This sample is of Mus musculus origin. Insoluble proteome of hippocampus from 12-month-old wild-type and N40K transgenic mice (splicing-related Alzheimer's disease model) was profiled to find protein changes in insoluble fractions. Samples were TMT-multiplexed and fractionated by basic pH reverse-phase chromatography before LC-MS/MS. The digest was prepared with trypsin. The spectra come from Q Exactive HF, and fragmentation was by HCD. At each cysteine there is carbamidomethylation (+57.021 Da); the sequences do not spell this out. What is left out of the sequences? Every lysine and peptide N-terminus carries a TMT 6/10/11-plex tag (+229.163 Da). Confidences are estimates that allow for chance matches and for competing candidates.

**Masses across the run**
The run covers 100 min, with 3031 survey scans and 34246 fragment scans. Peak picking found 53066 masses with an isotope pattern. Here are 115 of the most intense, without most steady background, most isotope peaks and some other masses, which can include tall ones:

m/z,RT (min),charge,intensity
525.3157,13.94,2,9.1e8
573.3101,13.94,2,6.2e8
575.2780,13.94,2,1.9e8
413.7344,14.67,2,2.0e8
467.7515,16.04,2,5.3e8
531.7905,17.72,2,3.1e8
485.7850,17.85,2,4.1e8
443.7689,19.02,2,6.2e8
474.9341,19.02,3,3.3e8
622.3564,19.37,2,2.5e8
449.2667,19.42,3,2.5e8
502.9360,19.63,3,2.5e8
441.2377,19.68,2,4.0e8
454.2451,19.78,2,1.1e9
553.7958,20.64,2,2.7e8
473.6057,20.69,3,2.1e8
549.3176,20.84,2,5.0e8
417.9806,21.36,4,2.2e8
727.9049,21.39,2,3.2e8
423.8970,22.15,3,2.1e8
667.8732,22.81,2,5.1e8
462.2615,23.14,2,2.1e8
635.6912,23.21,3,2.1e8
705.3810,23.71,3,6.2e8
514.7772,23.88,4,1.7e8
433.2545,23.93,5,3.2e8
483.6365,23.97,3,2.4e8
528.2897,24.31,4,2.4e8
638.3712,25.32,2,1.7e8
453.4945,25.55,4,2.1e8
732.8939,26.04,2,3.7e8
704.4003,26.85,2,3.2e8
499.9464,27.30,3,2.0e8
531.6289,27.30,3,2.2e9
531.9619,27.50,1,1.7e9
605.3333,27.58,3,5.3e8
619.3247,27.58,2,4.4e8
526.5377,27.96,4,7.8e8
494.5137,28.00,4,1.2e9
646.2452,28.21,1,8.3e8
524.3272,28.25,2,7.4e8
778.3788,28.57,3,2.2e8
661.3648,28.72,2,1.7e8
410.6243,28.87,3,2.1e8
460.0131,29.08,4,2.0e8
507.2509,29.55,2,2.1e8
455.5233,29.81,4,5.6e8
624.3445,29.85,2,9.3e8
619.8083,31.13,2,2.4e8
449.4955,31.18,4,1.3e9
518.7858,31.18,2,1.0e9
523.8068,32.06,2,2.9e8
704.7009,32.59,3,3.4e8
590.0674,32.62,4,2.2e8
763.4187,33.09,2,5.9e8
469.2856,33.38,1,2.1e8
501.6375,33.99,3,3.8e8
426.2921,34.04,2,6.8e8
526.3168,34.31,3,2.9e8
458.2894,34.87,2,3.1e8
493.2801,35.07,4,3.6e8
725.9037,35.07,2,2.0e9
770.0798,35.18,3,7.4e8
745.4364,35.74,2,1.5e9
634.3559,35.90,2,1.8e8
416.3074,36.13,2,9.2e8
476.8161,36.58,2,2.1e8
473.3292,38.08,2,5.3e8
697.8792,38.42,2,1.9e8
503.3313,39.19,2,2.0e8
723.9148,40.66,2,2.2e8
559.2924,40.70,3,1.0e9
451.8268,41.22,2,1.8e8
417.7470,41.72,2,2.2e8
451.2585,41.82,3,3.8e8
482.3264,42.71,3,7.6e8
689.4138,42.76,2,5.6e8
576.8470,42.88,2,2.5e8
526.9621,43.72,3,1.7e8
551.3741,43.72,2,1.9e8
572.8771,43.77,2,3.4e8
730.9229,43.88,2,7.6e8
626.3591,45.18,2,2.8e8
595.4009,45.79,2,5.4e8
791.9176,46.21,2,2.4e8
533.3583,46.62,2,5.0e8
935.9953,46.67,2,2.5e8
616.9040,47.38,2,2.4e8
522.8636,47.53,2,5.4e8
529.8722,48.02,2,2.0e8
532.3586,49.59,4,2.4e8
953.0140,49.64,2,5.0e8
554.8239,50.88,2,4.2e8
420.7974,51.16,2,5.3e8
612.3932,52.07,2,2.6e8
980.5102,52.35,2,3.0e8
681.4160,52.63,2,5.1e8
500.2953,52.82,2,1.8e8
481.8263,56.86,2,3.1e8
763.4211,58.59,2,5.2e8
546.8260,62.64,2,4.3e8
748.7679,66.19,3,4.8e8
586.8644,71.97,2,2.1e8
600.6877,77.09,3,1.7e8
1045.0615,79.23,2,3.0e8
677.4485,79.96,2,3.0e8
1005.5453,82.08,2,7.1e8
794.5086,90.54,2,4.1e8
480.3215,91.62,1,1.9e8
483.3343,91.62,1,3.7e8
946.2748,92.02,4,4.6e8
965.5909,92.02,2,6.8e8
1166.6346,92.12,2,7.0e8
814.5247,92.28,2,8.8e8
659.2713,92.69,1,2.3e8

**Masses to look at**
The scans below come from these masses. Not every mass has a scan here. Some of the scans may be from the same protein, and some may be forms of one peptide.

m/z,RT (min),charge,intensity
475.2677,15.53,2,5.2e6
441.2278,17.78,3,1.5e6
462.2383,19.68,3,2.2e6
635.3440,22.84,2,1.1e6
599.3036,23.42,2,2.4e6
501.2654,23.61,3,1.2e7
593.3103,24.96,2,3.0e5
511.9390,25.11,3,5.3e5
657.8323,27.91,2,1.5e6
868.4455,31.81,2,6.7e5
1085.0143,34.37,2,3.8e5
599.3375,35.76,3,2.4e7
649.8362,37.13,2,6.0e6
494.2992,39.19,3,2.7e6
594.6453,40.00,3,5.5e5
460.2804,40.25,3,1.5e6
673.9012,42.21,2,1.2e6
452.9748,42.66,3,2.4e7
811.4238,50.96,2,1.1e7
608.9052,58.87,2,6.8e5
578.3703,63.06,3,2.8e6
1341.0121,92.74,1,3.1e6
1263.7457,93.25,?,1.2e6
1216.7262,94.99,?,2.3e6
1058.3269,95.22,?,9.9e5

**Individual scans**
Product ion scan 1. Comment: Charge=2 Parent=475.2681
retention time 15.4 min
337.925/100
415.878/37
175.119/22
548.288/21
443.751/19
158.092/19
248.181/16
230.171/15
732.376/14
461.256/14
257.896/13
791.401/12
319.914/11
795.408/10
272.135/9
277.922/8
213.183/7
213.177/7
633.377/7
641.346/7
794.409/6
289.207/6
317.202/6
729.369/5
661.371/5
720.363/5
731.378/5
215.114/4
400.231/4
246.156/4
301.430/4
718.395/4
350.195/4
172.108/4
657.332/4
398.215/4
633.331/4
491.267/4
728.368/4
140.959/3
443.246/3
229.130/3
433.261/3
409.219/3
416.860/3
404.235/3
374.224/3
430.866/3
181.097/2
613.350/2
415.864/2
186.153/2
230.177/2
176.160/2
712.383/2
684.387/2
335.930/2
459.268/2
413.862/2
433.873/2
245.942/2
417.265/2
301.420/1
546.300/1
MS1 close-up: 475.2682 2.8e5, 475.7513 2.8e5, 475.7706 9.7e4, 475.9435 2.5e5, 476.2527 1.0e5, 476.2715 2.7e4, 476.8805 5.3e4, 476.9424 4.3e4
Annotated peaks:
  175.119 y1
  459.268 y5
  546.300 y6
  633.331 y7
  317.202 b1
  404.235 b2
  491.267 b3
  548.288 b4
  661.371 b5
  718.395 b6
  158.092 y1-NH3
  215.114 y2-NH3
  272.135 y3-NH3
  289.207 a1
  633.377 a5
  230.171 whole tag
First choice: SSSGLGGR
Match probability: 99%

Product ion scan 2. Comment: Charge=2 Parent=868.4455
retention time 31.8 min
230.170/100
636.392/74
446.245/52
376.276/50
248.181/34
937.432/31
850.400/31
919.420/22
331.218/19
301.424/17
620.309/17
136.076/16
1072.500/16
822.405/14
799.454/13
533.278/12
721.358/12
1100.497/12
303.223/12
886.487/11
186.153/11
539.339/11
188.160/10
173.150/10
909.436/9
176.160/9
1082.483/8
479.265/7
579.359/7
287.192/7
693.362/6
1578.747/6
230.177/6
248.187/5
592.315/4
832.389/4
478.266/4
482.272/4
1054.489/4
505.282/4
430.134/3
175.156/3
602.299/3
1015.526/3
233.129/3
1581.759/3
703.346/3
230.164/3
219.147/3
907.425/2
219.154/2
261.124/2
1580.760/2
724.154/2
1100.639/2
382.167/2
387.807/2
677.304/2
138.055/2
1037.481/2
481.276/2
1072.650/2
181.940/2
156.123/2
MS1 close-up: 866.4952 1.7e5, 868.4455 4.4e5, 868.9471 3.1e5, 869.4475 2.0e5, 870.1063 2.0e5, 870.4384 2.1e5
Annotated peaks:
  376.276 y1
  539.339 y2
  636.392 y3
  799.454 y4
  886.487 y5
  1015.526 y6
  331.218 b1
  446.245 b2
  533.278 b3
  620.309 b4
  721.358 b5
  850.400 b6
  937.432 b7
  1100.497 b8
  832.389 b6-H2O
  919.420 b7-H2O
  1082.483 b8-H2O
  303.223 a1
  505.282 a3
  592.315 a4
  693.362 a5
  822.405 a6
  909.436 a7
  1072.500 a8
  233.129 internal YP-CO
  261.124 internal YP
  136.076 imm(Y)
  230.170 whole tag
First choice: TDSSTESYPYK
Match probability: 99%

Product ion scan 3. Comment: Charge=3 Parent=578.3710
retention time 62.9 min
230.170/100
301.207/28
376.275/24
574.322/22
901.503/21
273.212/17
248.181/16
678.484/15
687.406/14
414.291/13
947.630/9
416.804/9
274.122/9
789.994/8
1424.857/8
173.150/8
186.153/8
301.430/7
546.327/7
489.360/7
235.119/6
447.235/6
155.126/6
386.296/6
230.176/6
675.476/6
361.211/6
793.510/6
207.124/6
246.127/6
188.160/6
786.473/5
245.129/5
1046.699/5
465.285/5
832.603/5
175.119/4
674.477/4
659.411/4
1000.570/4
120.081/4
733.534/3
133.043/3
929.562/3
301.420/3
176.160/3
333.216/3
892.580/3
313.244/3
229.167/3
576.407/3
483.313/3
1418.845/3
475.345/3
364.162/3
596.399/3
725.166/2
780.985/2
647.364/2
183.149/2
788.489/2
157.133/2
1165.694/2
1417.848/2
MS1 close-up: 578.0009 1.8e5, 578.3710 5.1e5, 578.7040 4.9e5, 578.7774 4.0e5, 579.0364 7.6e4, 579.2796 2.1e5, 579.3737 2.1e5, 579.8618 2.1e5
Annotated peaks:
  376.275 y1
  733.534 y2
  832.603 y3
  416.804 y3²⁺
  947.630 y4
  1046.699 y5
  301.207 b1
  414.291 b2
  574.322 b3
  687.406 b4
  786.473 b5
  901.503 b6
  1000.570 b7
  273.212 a1
  386.296 a2
  546.327 a3
  659.411 a4
  133.043 imm(C(cam))
  230.170 whole tag
First choice: ALCLVDVKK
Match probability: 99%

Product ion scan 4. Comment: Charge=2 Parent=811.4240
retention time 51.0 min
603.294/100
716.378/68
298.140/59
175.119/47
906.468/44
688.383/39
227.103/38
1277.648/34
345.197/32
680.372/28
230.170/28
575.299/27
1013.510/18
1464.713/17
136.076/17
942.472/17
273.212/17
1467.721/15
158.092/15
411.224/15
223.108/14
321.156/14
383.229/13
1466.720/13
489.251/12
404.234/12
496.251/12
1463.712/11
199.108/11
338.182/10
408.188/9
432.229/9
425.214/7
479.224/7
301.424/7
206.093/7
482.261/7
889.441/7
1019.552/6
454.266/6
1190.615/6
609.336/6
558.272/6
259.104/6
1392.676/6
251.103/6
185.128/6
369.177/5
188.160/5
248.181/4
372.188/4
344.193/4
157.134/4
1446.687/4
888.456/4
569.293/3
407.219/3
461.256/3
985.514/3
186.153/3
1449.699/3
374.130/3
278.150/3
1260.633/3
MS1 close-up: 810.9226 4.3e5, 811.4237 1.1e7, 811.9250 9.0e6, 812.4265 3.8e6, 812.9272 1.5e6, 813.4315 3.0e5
Annotated peaks:
  175.119 y1
  338.182 y2
  425.214 y3
  496.251 y4
  609.336 y5
  680.372 y6
  906.468 y8
  1019.552 y9
  1190.615 y11
  1277.648 y12
  345.197 b1
  432.229 b2
  489.251 b3
  603.294 b4
  716.378 b5
  942.472 b7
  1013.510 b8
  158.092 y1-NH3
  321.156 y2-NH3
  408.188 y3-NH3
  479.224 y4-NH3
  888.456 y8-H2O
  889.441 y8-NH3
  1260.633 y12-NH3
  404.234 a2
  461.256 a3
  575.299 a4
  688.383 a5
  985.514 a8
  157.134 internal AI-CO
  185.128 internal AI
  199.108 internal PE-CO
  223.108 internal SY-CO
  227.103 internal PE
  251.103 internal SY
  259.104 internal SGN
  298.140 internal PEA
  372.188 internal SGNI
  411.224 internal IPEA
  482.261 internal PEAIA
  569.293 internal PEAIAS
  136.076 imm(Y)
  230.170 whole tag
First choice: DSGNIPEAIASYR
Match probability: 99%

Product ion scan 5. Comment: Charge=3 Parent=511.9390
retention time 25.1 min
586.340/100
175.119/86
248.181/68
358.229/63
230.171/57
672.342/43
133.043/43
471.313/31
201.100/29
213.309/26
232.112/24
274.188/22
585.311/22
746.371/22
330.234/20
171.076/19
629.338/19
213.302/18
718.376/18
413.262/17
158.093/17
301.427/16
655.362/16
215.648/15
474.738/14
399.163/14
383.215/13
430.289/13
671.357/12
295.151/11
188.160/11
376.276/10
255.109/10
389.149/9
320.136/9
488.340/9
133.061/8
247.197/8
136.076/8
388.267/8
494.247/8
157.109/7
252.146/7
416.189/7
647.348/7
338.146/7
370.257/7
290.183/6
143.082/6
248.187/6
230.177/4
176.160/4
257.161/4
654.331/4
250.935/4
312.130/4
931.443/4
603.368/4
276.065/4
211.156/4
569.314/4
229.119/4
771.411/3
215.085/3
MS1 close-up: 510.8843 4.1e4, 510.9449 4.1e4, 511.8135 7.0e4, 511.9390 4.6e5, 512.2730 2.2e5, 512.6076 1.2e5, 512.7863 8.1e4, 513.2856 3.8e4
Annotated peaks:
  175.119 y1
  274.188 y2
  430.289 y3
  215.648 y3²⁺
  474.738 y8²⁺
  358.229 b1
  471.313 b2
  586.340 b3
  746.371 b4
  157.109 y1-H2O
  158.093 y1-NH3
  257.161 y2-NH3
  413.262 y3-NH3
  585.311 y5-NH3
  671.357 y6-H2O
  672.342 y6-NH3
  771.411 y7-NH3
  931.443 y8-NH3
  569.314 b3-NH3
  330.234 a1
  718.376 a4
  229.119 internal LD
  276.065 internal DC
  389.149 internal LDC
  416.189 internal SGDR
  133.043 imm(C(cam))
  230.171 whole tag
First choice: QLDCVSGDRVR
Match probability: 99%

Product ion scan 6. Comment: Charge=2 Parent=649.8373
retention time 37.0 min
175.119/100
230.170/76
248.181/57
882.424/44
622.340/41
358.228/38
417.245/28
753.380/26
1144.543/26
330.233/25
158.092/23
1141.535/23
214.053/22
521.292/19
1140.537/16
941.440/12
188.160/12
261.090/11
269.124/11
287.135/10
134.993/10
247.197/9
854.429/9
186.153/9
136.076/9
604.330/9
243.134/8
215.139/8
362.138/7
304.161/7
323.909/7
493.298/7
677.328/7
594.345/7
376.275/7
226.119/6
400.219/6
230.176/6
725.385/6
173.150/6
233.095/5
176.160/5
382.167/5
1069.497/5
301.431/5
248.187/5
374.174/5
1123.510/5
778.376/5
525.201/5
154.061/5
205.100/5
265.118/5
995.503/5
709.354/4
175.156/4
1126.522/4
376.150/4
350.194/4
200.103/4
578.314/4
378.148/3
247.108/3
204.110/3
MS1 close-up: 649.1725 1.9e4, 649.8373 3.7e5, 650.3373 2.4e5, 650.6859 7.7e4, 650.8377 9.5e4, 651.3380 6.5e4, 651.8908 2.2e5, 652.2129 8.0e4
Annotated peaks:
  175.119 y1
  304.161 y2
  417.245 y3
  677.328 y5
  778.376 y6
  941.440 y7
  358.228 b1
  521.292 b2
  622.340 b3
  753.380 b4
  882.424 b5
  995.503 b6
  158.092 y1-NH3
  287.135 y2-NH3
  400.219 y3-NH3
  604.330 b3-H2O
  330.233 a1
  493.298 a2
  594.345 a3
  725.385 a4
  854.429 a5
  205.100 internal TM-CO
  215.139 internal EL-CO
  233.095 internal TM
  243.134 internal EL
  247.108 internal YT-H2O
  261.090 internal ME
  265.118 internal YT
  362.138 internal TME
  374.174 internal MEL
  525.201 internal YTME
  136.076 imm(Y)
  230.170 whole tag
First choice: QYTMELER
Match probability: 99%

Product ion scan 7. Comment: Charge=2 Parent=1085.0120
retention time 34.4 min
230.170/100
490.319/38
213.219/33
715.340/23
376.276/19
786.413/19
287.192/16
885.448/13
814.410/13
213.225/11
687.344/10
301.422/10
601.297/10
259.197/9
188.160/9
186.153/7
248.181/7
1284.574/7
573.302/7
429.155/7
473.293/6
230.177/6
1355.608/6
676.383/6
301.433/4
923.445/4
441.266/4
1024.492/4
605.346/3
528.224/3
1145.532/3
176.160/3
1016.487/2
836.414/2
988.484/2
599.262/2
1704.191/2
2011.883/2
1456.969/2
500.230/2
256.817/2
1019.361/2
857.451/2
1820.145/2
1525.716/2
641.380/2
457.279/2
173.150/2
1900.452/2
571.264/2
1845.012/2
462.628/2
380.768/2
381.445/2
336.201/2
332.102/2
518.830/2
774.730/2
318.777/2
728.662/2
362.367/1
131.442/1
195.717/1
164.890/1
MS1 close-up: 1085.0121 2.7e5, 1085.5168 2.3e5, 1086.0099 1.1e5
Annotated peaks:
  376.276 y1
  490.319 y2
  605.346 y3
  676.383 y4
  836.414 y5
  923.445 y6
  1024.492 y7
  1284.574 y9
  1355.608 y10
  287.192 b1
  441.266 b3
  601.297 b4
  715.340 b5
  814.410 b6
  885.448 b7
  1016.487 b8
  1145.532 b9
  473.293 y2-NH3
  259.197 a1
  573.302 a4
  687.344 a5
  786.413 a6
  857.451 a7
  988.484 a8
  332.102 internal GCN
  429.155 internal PGCN
  528.224 internal PGCNV
  599.262 internal PGCNVA
  230.170 whole tag
First choice: GPGCNVAMETSCADNK
Match probability: 99%

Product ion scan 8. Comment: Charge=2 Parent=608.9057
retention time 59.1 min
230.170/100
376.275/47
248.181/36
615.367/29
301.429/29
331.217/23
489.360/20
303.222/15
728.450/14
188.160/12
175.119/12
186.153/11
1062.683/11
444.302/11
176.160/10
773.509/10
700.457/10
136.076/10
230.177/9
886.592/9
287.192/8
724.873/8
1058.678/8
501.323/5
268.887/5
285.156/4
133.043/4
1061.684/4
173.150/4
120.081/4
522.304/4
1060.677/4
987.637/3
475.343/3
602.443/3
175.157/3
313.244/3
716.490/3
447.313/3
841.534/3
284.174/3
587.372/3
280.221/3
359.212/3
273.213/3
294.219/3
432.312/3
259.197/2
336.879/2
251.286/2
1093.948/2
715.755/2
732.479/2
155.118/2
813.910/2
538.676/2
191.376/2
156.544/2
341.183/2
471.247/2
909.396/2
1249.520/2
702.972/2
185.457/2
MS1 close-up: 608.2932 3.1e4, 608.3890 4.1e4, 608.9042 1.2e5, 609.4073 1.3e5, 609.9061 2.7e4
Annotated peaks:
  376.275 y1
  489.360 y2
  602.443 y3
  716.490 y4
  773.509 y5
  886.592 y6
  331.217 b1
  444.302 b2
  501.323 b3
  615.367 b4
  728.450 b5
  841.534 b6
  303.222 a1
  587.372 a4
  700.457 a5
  285.156 internal LGN
  230.170 whole tag
First choice: TLGNIIK
Match probability: 80%
Close rivals: TLGNILK, probability 20%

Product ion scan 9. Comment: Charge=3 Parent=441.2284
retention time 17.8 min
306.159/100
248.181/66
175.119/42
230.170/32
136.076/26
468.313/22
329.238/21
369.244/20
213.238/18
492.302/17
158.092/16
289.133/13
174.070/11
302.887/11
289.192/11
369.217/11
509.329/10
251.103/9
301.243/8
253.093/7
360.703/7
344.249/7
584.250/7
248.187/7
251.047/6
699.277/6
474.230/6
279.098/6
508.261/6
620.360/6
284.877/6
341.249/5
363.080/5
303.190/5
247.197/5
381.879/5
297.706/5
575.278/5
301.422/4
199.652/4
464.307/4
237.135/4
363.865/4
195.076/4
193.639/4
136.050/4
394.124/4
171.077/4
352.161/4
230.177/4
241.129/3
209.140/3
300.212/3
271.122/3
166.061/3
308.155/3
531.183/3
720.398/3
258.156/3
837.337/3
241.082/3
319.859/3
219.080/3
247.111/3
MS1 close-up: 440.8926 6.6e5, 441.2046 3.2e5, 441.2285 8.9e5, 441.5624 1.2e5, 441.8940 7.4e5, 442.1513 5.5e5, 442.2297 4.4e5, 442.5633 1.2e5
Annotated peaks:
  175.119 y1
  306.159 y2
  584.250 y4
  699.277 y5
  193.639 b1²⁺
  369.217 b4²⁺
  508.261 b6²⁺
  158.092 y1-NH3
  289.133 y2-NH3
  468.313 b2-NH3
  303.190 b3-NH3²⁺
  720.398 b4-NH3
  360.703 b4-NH3²⁺
  209.140 internal VH-CO
  237.135 internal VH
  251.103 internal DY-CO
  253.093 internal HD
  279.098 internal DY
  352.161 internal VHD
  394.124 internal DYD
  531.183 internal HDYD
  136.076 imm(Y)
  230.170 whole tag
First choice: RVHDYDMR selected as M+1
Match probability: 98%

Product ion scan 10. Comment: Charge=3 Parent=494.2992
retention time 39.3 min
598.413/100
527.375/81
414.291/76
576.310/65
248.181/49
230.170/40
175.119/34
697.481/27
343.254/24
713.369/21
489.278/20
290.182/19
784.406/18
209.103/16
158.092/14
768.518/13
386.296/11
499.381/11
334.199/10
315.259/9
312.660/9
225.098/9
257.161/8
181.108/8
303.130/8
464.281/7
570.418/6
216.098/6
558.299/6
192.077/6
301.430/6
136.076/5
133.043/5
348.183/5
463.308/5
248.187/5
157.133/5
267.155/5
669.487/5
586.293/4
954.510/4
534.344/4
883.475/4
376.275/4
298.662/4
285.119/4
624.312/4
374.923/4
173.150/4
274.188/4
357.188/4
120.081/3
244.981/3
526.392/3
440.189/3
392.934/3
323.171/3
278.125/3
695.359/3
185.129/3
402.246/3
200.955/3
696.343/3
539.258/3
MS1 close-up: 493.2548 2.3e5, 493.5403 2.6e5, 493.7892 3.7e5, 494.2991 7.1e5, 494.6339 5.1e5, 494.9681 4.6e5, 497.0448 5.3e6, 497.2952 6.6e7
Annotated peaks:
  175.119 y1
  274.188 y2
  402.246 y3
  489.278 y4
  576.310 y5
  713.369 y6
  357.188 y6²⁺
  784.406 y7
  883.475 y8
  954.510 y9
  343.254 b1
  414.291 b2
  527.375 b3
  598.413 b4
  697.481 b5
  768.518 b6
  158.092 y1-NH3
  257.161 y2-NH3
  558.299 y5-H2O
  695.359 y6-H2O
  696.343 y6-NH3
  348.183 y6-H2O²⁺
  315.259 a1
  386.296 a2
  499.381 a3
  570.418 a4
  669.487 a5
  157.133 internal AI-CO
  181.108 internal AH-CO
  185.129 internal AI
  209.103 internal AH
  216.098 internal SQ
  225.098 internal HS
  285.119 internal SSQ-H2O
  303.130 internal SSQ
  440.189 internal HSSQ
  230.170 whole tag
First choice: LAIAVAHSSQVR
Match probability: 99%

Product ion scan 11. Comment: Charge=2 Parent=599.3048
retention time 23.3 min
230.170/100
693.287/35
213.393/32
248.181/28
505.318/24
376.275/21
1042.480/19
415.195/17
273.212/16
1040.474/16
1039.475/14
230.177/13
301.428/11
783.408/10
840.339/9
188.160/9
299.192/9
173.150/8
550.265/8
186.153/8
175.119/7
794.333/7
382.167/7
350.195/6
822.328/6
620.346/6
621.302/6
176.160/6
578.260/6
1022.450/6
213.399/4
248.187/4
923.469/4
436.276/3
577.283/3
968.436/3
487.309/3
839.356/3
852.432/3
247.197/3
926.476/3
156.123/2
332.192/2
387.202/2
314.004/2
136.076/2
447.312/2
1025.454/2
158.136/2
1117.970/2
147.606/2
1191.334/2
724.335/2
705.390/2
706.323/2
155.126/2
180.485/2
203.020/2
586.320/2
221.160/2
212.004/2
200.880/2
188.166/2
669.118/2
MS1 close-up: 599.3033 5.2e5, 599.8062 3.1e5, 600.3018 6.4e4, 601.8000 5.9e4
Annotated peaks: no assignments
First choice: none found

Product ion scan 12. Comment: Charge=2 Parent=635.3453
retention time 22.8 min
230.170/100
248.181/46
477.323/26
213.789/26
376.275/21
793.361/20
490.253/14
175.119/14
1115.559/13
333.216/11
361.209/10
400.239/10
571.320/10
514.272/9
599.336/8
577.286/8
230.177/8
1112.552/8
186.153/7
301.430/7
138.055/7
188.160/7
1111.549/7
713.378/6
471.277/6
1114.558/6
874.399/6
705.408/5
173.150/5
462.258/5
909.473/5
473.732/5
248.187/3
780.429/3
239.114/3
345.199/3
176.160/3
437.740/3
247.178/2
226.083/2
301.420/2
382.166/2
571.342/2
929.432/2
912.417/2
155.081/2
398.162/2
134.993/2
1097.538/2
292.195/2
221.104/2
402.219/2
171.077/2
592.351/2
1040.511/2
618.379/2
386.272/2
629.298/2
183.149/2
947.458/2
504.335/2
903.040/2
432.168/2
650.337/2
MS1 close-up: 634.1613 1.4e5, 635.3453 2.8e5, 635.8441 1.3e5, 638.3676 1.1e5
Annotated peaks:
  376.275 y1
  477.323 y2
  592.351 y3
  780.429 y5
  909.473 y6
  361.209 b1
  490.253 b2
  577.286 b3
  793.361 b5
  333.216 a1
  462.258 a2
  230.170 whole tag
First choice: MESTDTK
Match probability: 99%

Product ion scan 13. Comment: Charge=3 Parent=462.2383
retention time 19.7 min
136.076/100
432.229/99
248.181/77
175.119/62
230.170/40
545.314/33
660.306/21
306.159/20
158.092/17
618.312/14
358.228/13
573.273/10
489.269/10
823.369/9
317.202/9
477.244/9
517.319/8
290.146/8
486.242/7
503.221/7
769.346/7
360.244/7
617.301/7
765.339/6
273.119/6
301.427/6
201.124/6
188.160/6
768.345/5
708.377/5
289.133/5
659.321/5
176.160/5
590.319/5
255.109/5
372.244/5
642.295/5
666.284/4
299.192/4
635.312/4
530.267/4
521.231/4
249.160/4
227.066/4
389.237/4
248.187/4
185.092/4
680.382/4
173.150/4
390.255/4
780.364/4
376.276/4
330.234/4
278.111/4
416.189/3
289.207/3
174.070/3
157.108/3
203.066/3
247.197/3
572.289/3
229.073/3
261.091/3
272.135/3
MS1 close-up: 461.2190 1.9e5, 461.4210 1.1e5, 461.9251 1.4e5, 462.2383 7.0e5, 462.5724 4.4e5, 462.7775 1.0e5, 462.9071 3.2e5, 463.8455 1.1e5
Annotated peaks:
  175.119 y1
  290.146 y2
  477.244 y8²⁺
  317.202 b1
  432.229 b2
  545.314 b3
  708.377 b4
  157.108 y1-H2O
  158.092 y1-NH3
  272.135 y2-H2O
  273.119 y2-NH3
  486.242 y4-NH3
  572.289 y5-H2O
  573.273 y5-NH3
  659.321 y6-H2O
  660.306 y6-NH3
  823.369 y7-NH3
  289.207 a1
  517.319 a3
  680.382 a4
  416.189 internal SGRD
  136.076 imm(Y)
  230.170 whole tag
First choice: SDLYSSGRDR
Match probability: 99%

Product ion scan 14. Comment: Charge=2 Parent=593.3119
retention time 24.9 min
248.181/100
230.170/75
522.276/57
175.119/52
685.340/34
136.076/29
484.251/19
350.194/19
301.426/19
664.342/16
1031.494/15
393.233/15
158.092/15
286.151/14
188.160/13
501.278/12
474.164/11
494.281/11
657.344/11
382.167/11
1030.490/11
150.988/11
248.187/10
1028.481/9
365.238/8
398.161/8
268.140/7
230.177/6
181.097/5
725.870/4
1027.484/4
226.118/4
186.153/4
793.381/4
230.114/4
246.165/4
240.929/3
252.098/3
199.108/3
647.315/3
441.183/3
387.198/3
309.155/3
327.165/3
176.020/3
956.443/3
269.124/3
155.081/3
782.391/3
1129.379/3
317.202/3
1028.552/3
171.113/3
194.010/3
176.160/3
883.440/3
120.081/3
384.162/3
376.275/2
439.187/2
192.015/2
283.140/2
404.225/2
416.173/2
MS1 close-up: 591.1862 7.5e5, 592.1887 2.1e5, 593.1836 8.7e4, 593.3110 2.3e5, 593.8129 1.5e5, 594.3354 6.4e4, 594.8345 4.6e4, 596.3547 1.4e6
Annotated peaks:
  175.119 y1
  404.225 y3
  501.278 y4
  664.342 y5
  793.381 y6
  393.233 b1
  522.276 b2
  685.340 b3
  782.391 b4
  883.440 b5
  158.092 y1-NH3
  286.151 y2-NH3
  387.198 y3-NH3
  484.251 y4-NH3
  647.315 y5-NH3
  365.238 a1
  494.281 a2
  657.344 a3
  171.113 internal PT-CO
  181.097 internal PT-H2O
  199.108 internal PT
  230.114 internal TQ
  309.155 internal PTQ-H2O
  327.165 internal PTQ
  136.076 imm(Y)
  230.170 whole tag
First choice: YEYPTQR
Match probability: 99%

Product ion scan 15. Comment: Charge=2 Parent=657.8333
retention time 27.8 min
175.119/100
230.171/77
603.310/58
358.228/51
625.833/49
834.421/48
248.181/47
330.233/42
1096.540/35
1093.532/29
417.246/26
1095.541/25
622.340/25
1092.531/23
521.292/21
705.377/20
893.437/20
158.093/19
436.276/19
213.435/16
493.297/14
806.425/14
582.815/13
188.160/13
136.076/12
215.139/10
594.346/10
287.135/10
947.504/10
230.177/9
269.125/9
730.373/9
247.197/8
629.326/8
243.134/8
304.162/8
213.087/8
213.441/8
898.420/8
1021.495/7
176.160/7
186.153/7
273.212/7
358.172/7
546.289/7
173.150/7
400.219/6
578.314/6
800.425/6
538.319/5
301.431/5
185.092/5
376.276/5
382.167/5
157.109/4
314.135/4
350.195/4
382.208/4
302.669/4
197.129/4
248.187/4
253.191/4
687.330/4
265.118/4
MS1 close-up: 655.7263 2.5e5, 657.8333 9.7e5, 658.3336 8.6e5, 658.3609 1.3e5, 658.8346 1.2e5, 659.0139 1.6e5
Relative to scan 6, the neutral mass is about 15.99 Da heavier. Recurring here: scan 6's b1, b2, b3, y1, y2 and y3. Shifted by that mass: scan 6's b5 to 898.420.
Annotated peaks:
  175.119 y1
  304.162 y2
  417.246 y3
  546.289 y4
  358.228 b1
  521.292 b2
  622.340 b3
  898.420 b5
  157.109 y1-H2O
  158.093 y1-NH3
  287.135 y2-NH3
  400.219 y3-NH3
  629.326 y5-CH4SO
  730.373 y6-CH4SO
  893.437 y7-CH4SO
  705.377 b4-CH4SO
  834.421 b5-CH4SO
  947.504 b6-CH4SO
  330.233 a1
  493.297 a2
  594.346 a3
  625.833 prec-CH4SO²⁺
  136.076 imm(Y)
  230.171 whole tag
First choice: QYTM[+15.9949]ELER
Match probability: 99%

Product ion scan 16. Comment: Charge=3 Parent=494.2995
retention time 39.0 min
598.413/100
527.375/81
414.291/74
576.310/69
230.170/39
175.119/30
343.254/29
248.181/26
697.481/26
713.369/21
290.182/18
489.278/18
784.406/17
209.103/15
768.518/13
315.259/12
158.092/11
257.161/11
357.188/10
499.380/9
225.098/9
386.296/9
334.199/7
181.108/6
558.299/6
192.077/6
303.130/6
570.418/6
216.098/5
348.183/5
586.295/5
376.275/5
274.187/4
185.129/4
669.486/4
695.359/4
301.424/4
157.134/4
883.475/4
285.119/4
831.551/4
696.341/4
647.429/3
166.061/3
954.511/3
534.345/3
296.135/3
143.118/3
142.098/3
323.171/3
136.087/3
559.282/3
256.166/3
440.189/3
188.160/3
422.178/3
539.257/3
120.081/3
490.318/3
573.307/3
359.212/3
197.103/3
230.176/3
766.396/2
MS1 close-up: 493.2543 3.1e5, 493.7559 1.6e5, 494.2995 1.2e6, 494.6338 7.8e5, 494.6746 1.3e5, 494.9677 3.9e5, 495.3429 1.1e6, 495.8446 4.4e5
The same precursor as scan 10 and at about the same time. Recurring here: scan 10's y2, y4, y5, y6, y6²⁺, y7, y8 and y9.
Annotated peaks:
  175.119 y1
  274.187 y2
  489.278 y4
  576.310 y5
  713.369 y6
  357.188 y6²⁺
  784.406 y7
  883.475 y8
  954.511 y9
  343.254 b1
  414.291 b2
  527.375 b3
  598.413 b4
  697.481 b5
  768.518 b6
  158.092 y1-NH3
  257.161 y2-NH3
  558.299 y5-H2O
  559.282 y5-NH3
  695.359 y6-H2O
  696.341 y6-NH3
  348.183 y6-H2O²⁺
  766.396 y7-H2O
  315.259 a1
  386.296 a2
  499.380 a3
  570.418 a4
  669.486 a5
  157.134 internal AI-CO
  181.108 internal AH-CO
  185.129 internal AI
  197.103 internal HS-CO
  209.103 internal AH
  216.098 internal SQ
  225.098 internal HS
  256.166 internal AIA
  285.119 internal SSQ-H2O
  296.135 internal AHS
  303.130 internal SSQ
  440.189 internal HSSQ
  230.170 whole tag
First choice: LAIAVAHSSQVR
Match probability: 99%

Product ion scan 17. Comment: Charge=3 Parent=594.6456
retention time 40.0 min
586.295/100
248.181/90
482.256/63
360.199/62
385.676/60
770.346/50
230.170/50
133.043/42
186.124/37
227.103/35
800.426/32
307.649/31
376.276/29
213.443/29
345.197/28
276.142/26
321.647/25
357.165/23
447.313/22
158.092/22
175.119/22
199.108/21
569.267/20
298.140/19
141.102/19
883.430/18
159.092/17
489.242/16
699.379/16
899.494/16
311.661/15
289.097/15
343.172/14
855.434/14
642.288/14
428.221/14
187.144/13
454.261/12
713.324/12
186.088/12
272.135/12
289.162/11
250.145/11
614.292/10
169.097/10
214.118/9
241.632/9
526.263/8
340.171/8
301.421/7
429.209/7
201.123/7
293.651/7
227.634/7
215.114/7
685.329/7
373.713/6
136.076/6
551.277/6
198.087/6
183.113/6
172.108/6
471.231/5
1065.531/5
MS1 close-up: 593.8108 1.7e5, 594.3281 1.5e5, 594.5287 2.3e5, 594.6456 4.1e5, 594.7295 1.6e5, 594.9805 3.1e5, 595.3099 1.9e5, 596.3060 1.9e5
Annotated peaks:
  175.119 y1
  289.162 y3
  360.199 y4
  489.242 y5
  586.295 y6
  293.651 y6²⁺
  699.379 y7
  800.426 y8
  899.494 y9
  345.197 b1
  482.256 b2
  241.632 b2²⁺
  642.288 b3
  321.647 b3²⁺
  713.324 b4
  357.165 b4²⁺
  770.346 b5
  385.676 b5²⁺
  883.430 b6
  158.092 y1-NH3
  215.114 y2-NH3
  272.135 y3-NH3
  343.172 y4-NH3
  471.231 y5-H2O
  569.267 y6-NH3
  1065.531 b8-H2O
  454.261 a2
  614.292 a3
  685.329 a4
  855.434 a6
  183.113 internal VT-H2O
  186.088 internal AGG
  199.108 internal PE-CO
  201.123 internal VT
  227.103 internal PE
  289.097 internal CAG
  298.140 internal PEA
  133.043 imm(C(cam))
  230.170 whole tag
First choice: DHCAGLVTLPEAGGR
Match probability: 99%

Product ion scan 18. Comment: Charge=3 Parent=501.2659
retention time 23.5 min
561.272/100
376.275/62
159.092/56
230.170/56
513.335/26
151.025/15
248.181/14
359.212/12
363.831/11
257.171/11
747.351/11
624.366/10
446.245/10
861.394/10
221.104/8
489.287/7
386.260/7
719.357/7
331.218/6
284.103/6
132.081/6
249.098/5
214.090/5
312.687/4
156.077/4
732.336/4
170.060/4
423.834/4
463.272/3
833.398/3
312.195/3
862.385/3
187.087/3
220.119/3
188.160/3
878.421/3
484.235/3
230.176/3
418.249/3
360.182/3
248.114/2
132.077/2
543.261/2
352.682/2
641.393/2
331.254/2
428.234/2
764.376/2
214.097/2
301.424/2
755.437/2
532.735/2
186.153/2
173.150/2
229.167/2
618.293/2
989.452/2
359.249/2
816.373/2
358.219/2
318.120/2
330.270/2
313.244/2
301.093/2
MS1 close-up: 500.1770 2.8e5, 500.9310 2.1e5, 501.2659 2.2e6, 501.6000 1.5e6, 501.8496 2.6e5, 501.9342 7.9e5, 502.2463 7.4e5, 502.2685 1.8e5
Annotated peaks:
  376.275 y1
  513.335 y2
  257.171 y2²⁺
  641.393 y3
  755.437 y4
  359.212 b1
  446.245 b2
  561.272 b3
  747.351 b4
  861.394 b5
  989.452 b6
  359.249 y1-NH3
  624.366 y3-NH3
  312.687 y3-NH3²⁺
  428.234 b2-H2O
  543.261 b3-H2O
  331.218 a1
  418.249 a2
  719.357 a4
  833.398 a5
  159.092 imm(W)
  230.170 whole tag
First choice: ESDWNQHK
Match probability: 99%

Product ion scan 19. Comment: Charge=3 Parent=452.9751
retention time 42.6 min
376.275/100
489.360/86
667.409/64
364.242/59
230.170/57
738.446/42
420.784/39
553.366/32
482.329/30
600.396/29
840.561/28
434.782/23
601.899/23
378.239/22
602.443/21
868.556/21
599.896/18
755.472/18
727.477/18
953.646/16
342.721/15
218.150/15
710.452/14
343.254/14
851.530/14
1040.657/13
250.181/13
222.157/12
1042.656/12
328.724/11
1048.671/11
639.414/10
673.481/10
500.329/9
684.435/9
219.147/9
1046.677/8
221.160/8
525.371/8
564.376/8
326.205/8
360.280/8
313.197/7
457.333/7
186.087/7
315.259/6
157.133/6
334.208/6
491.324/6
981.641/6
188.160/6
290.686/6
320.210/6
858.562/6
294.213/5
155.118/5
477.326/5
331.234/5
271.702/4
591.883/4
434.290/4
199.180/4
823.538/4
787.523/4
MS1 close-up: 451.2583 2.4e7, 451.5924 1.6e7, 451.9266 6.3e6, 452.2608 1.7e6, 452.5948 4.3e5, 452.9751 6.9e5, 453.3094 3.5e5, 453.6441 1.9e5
Annotated peaks:
  376.275 y1
  489.360 y2
  602.443 y3
  673.481 y4
  787.523 y5
  858.562 y6
  343.254 b1
  250.181 b2²⁺
  684.435 b4
  342.721 b4²⁺
  755.472 b5
  378.239 b5²⁺
  868.556 b6
  434.782 b6²⁺
  981.641 b7
  491.324 b7²⁺
  482.329 b2-NH3
  553.366 b3-NH3
  667.409 b4-NH3
  334.208 b4-NH3²⁺
  738.446 b5-NH3
  851.530 b6-NH3
  315.259 a1
  727.477 a5
  840.561 a6
  953.646 a7
  186.087 internal AN
  230.170 whole tag
First choice: LRANALIK
Match probability: 99%

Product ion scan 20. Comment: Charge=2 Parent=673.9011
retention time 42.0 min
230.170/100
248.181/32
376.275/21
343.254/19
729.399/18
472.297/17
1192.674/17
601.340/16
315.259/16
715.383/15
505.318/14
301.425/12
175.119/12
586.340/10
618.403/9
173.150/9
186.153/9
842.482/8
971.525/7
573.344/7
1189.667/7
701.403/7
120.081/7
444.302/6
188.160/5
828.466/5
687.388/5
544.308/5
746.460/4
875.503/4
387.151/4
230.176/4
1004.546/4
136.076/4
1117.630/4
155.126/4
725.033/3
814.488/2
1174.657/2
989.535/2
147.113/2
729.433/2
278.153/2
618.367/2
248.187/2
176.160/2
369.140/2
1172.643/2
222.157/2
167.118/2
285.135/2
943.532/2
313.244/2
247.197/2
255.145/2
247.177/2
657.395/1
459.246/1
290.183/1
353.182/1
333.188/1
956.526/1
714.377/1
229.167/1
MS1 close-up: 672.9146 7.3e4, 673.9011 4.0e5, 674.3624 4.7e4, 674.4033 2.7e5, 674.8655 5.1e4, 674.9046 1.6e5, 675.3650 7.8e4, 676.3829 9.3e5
Annotated peaks:
  376.275 y1
  505.318 y2
  618.403 y3
  746.460 y4
  875.503 y5
  1004.546 y6
  343.254 b1
  472.297 b2
  601.340 b3
  729.399 b4
  842.482 b5
  971.525 b6
  729.433 y4-NH3
  315.259 a1
  444.302 a2
  573.344 a3
  701.403 a4
  814.488 a5
  943.532 a6
  369.140 internal EEQ-H2O
  387.151 internal EEQ
  230.170 whole tag
First choice: LEEQLEK
Match probability: 90%
Close rivals: LEEQIEK, probability 10%

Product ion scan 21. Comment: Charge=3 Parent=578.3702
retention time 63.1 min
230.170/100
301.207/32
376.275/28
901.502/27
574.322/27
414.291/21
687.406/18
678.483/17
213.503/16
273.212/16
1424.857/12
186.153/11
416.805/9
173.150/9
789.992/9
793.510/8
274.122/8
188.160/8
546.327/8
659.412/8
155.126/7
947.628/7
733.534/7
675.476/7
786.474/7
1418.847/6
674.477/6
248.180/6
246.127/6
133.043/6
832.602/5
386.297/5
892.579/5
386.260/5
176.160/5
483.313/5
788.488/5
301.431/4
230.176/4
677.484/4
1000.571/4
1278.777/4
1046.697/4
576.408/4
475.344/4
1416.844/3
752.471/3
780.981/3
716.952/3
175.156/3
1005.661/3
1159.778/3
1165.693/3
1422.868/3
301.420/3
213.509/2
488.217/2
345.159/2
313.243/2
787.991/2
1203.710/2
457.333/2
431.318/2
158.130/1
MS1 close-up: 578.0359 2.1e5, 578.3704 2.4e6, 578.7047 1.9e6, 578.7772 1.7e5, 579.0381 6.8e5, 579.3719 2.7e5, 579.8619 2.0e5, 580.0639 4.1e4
The same precursor as scan 3 and at about the same time. Recurring here: scan 3's b6, b7, y1, y2, y3, y3²⁺, y4 and y5.
Annotated peaks:
  376.275 y1
  733.534 y2
  832.602 y3
  416.805 y3²⁺
  947.628 y4
  1046.697 y5
  1159.778 y6
  716.952 y8²⁺
  301.207 b1
  414.291 b2
  574.322 b3
  687.406 b4
  786.474 b5
  901.502 b6
  1000.571 b7
  273.212 a1
  386.297 a2
  546.327 a3
  659.412 a4
  246.127 internal LC-CO
  274.122 internal LC
  457.333 internal VK
  488.217 internal CLVD
  133.043 imm(C(cam))
  230.170 whole tag
First choice: ALCLVDVKK
Match probability: 99%

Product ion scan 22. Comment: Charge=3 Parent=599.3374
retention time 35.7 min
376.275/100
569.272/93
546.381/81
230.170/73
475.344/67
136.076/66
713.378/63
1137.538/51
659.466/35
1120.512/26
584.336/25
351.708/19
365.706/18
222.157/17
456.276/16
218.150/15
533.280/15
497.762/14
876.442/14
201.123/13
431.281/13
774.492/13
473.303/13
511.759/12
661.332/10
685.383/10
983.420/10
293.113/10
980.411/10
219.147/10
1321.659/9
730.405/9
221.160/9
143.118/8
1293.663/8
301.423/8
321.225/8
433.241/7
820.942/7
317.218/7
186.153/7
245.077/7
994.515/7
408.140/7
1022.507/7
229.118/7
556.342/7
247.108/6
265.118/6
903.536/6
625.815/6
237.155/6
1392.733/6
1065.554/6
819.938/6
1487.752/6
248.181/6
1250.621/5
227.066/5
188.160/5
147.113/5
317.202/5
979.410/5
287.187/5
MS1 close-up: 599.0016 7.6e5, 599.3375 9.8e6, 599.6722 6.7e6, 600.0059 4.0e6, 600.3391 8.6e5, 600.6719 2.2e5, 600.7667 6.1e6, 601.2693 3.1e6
Annotated peaks:
  376.275 y1
  475.344 y2
  546.381 y3
  659.466 y4
  774.492 y5
  903.536 y6
  317.202 b1
  473.303 b2
  237.155 b2²⁺
  730.405 b4
  365.706 b4²⁺
  1022.507 b6
  511.759 b6²⁺
  1137.538 b7
  569.272 b7²⁺
  1250.621 b8
  625.815 b8²⁺
  1321.659 b9
  661.332 b9²⁺
  456.276 b2-NH3
  584.336 b3-NH3
  713.378 b4-NH3
  876.442 b5-NH3
  1120.512 b7-NH3
  994.515 a6
  1293.663 a9
  201.123 internal DI-CO
  227.066 internal ED-H2O
  229.118 internal DI
  245.077 internal ED
  265.118 internal EY-CO
  293.113 internal EY
  408.140 internal YED
  136.076 imm(Y)
  230.170 whole tag
First choice: SRQEYEDIAVK
Match probability: 99%

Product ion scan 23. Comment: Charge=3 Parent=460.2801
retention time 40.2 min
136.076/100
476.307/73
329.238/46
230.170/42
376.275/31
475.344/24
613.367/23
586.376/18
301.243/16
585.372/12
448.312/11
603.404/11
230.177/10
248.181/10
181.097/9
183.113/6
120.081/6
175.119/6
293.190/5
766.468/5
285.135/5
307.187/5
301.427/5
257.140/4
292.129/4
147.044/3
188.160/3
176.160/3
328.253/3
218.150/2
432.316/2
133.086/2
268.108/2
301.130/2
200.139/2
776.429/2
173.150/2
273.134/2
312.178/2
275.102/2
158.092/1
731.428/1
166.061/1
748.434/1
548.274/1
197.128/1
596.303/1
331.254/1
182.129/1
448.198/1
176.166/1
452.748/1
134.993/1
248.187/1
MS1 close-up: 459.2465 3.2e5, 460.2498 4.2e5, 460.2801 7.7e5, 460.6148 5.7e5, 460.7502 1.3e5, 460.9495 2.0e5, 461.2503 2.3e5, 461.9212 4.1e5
Annotated peaks:
  376.275 y1
  475.344 y2
  603.404 y3
  766.468 y4
  329.238 b1
  476.307 b2
  613.367 b3
  307.187 b3²⁺
  776.429 b4
  452.748 b5²⁺
  586.376 y3-NH3
  301.243 a1
  448.312 a2
  585.372 a3
  748.434 a4
  257.140 internal FH-CO
  273.134 internal HY-CO
  285.135 internal FH
  292.129 internal YQ
  301.130 internal HY
  448.198 internal FHY
  120.081 imm(F)
  136.076 imm(Y)
  230.170 whole tag
First choice: VFHYQVK
Match probability: 99%

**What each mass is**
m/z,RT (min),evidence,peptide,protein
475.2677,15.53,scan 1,SSSGLGGR,Rbmx
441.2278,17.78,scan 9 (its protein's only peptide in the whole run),RVHDYDMR selected as M+1,Ythdc1 (rests on one peptide)
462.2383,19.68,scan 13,SDLYSSGRDR,Rbmx (or a close relative)
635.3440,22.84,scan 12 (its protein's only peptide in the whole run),MESTDTK,Ythdc1 (rests on one peptide)
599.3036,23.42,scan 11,not assigned,-
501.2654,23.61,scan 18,ESDWNQHK,Bin1
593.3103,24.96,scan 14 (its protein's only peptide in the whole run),YEYPTQR,Dnaaf10 (rests on one peptide)
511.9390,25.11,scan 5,QLDCVSGDRVR,-
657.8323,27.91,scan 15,QYTM[+15.9949]ELER,Ogt
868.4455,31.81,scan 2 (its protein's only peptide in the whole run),TDSSTESYPYK,Usp54 (rests on one peptide)
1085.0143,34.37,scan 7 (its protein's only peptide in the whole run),GPGCNVAMETSCADNK,Tenm2 (rests on one peptide)
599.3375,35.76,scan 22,SRQEYEDIAVK,Ogt
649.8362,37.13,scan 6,QYTMELER,Ogt
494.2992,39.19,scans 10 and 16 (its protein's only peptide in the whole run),LAIAVAHSSQVR,Lrrc73 (rests on one peptide)
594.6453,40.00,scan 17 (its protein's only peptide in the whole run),DHCAGLVTLPEAGGR,Tril (rests on one peptide)
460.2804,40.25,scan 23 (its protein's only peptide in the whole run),VFHYQVK,Lpl (rests on one peptide)
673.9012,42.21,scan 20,LEEQLEK,Cit (or a close relative)
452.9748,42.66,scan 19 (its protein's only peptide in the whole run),LRANALIK,Tomm70 (rests on one peptide)
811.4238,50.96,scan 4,DSGNIPEAIASYR,Ogt
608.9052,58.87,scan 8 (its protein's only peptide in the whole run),TLGNIIK (I or L uncertain),Polr2j (rests on one peptide)
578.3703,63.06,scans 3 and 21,ALCLVDVKK,Cit
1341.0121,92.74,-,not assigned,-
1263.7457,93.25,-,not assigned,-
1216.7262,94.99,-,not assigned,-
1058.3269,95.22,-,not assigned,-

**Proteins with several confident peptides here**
- Scans 1 and 13: 2 peptides of RNA-binding motif protein, X chromosome (Rbmx, Q9WV02). These scans cover residues 173-180 and 332-341 of its 391 residues. 1 of the peptides could also come from a close relative.
- Scans 3, 20 and 21: 2 peptides of Citron Rho-interacting kinase (Cit, P49025). These scans cover residues 874-880 and 1679-1687 of its 2055 residues. 1 of the peptides could also come from a close relative.
- Scans 4, 6, 15 and 22: 3 peptides of UDP-N-acetylglucosamine--peptide N-acetylglucosaminyltransferase 110 kDa subunit (Ogt, Q8CGY8). These scans cover residues 441-453, 972-982 and 1011-1018 of its 1046 residues.
- Scans 9 and 12: 2 peptides of YTH domain-containing protein 1 (Ythdc1, E9Q5K9). These scans cover residues 52-58 and 661-668 of its 736 residues.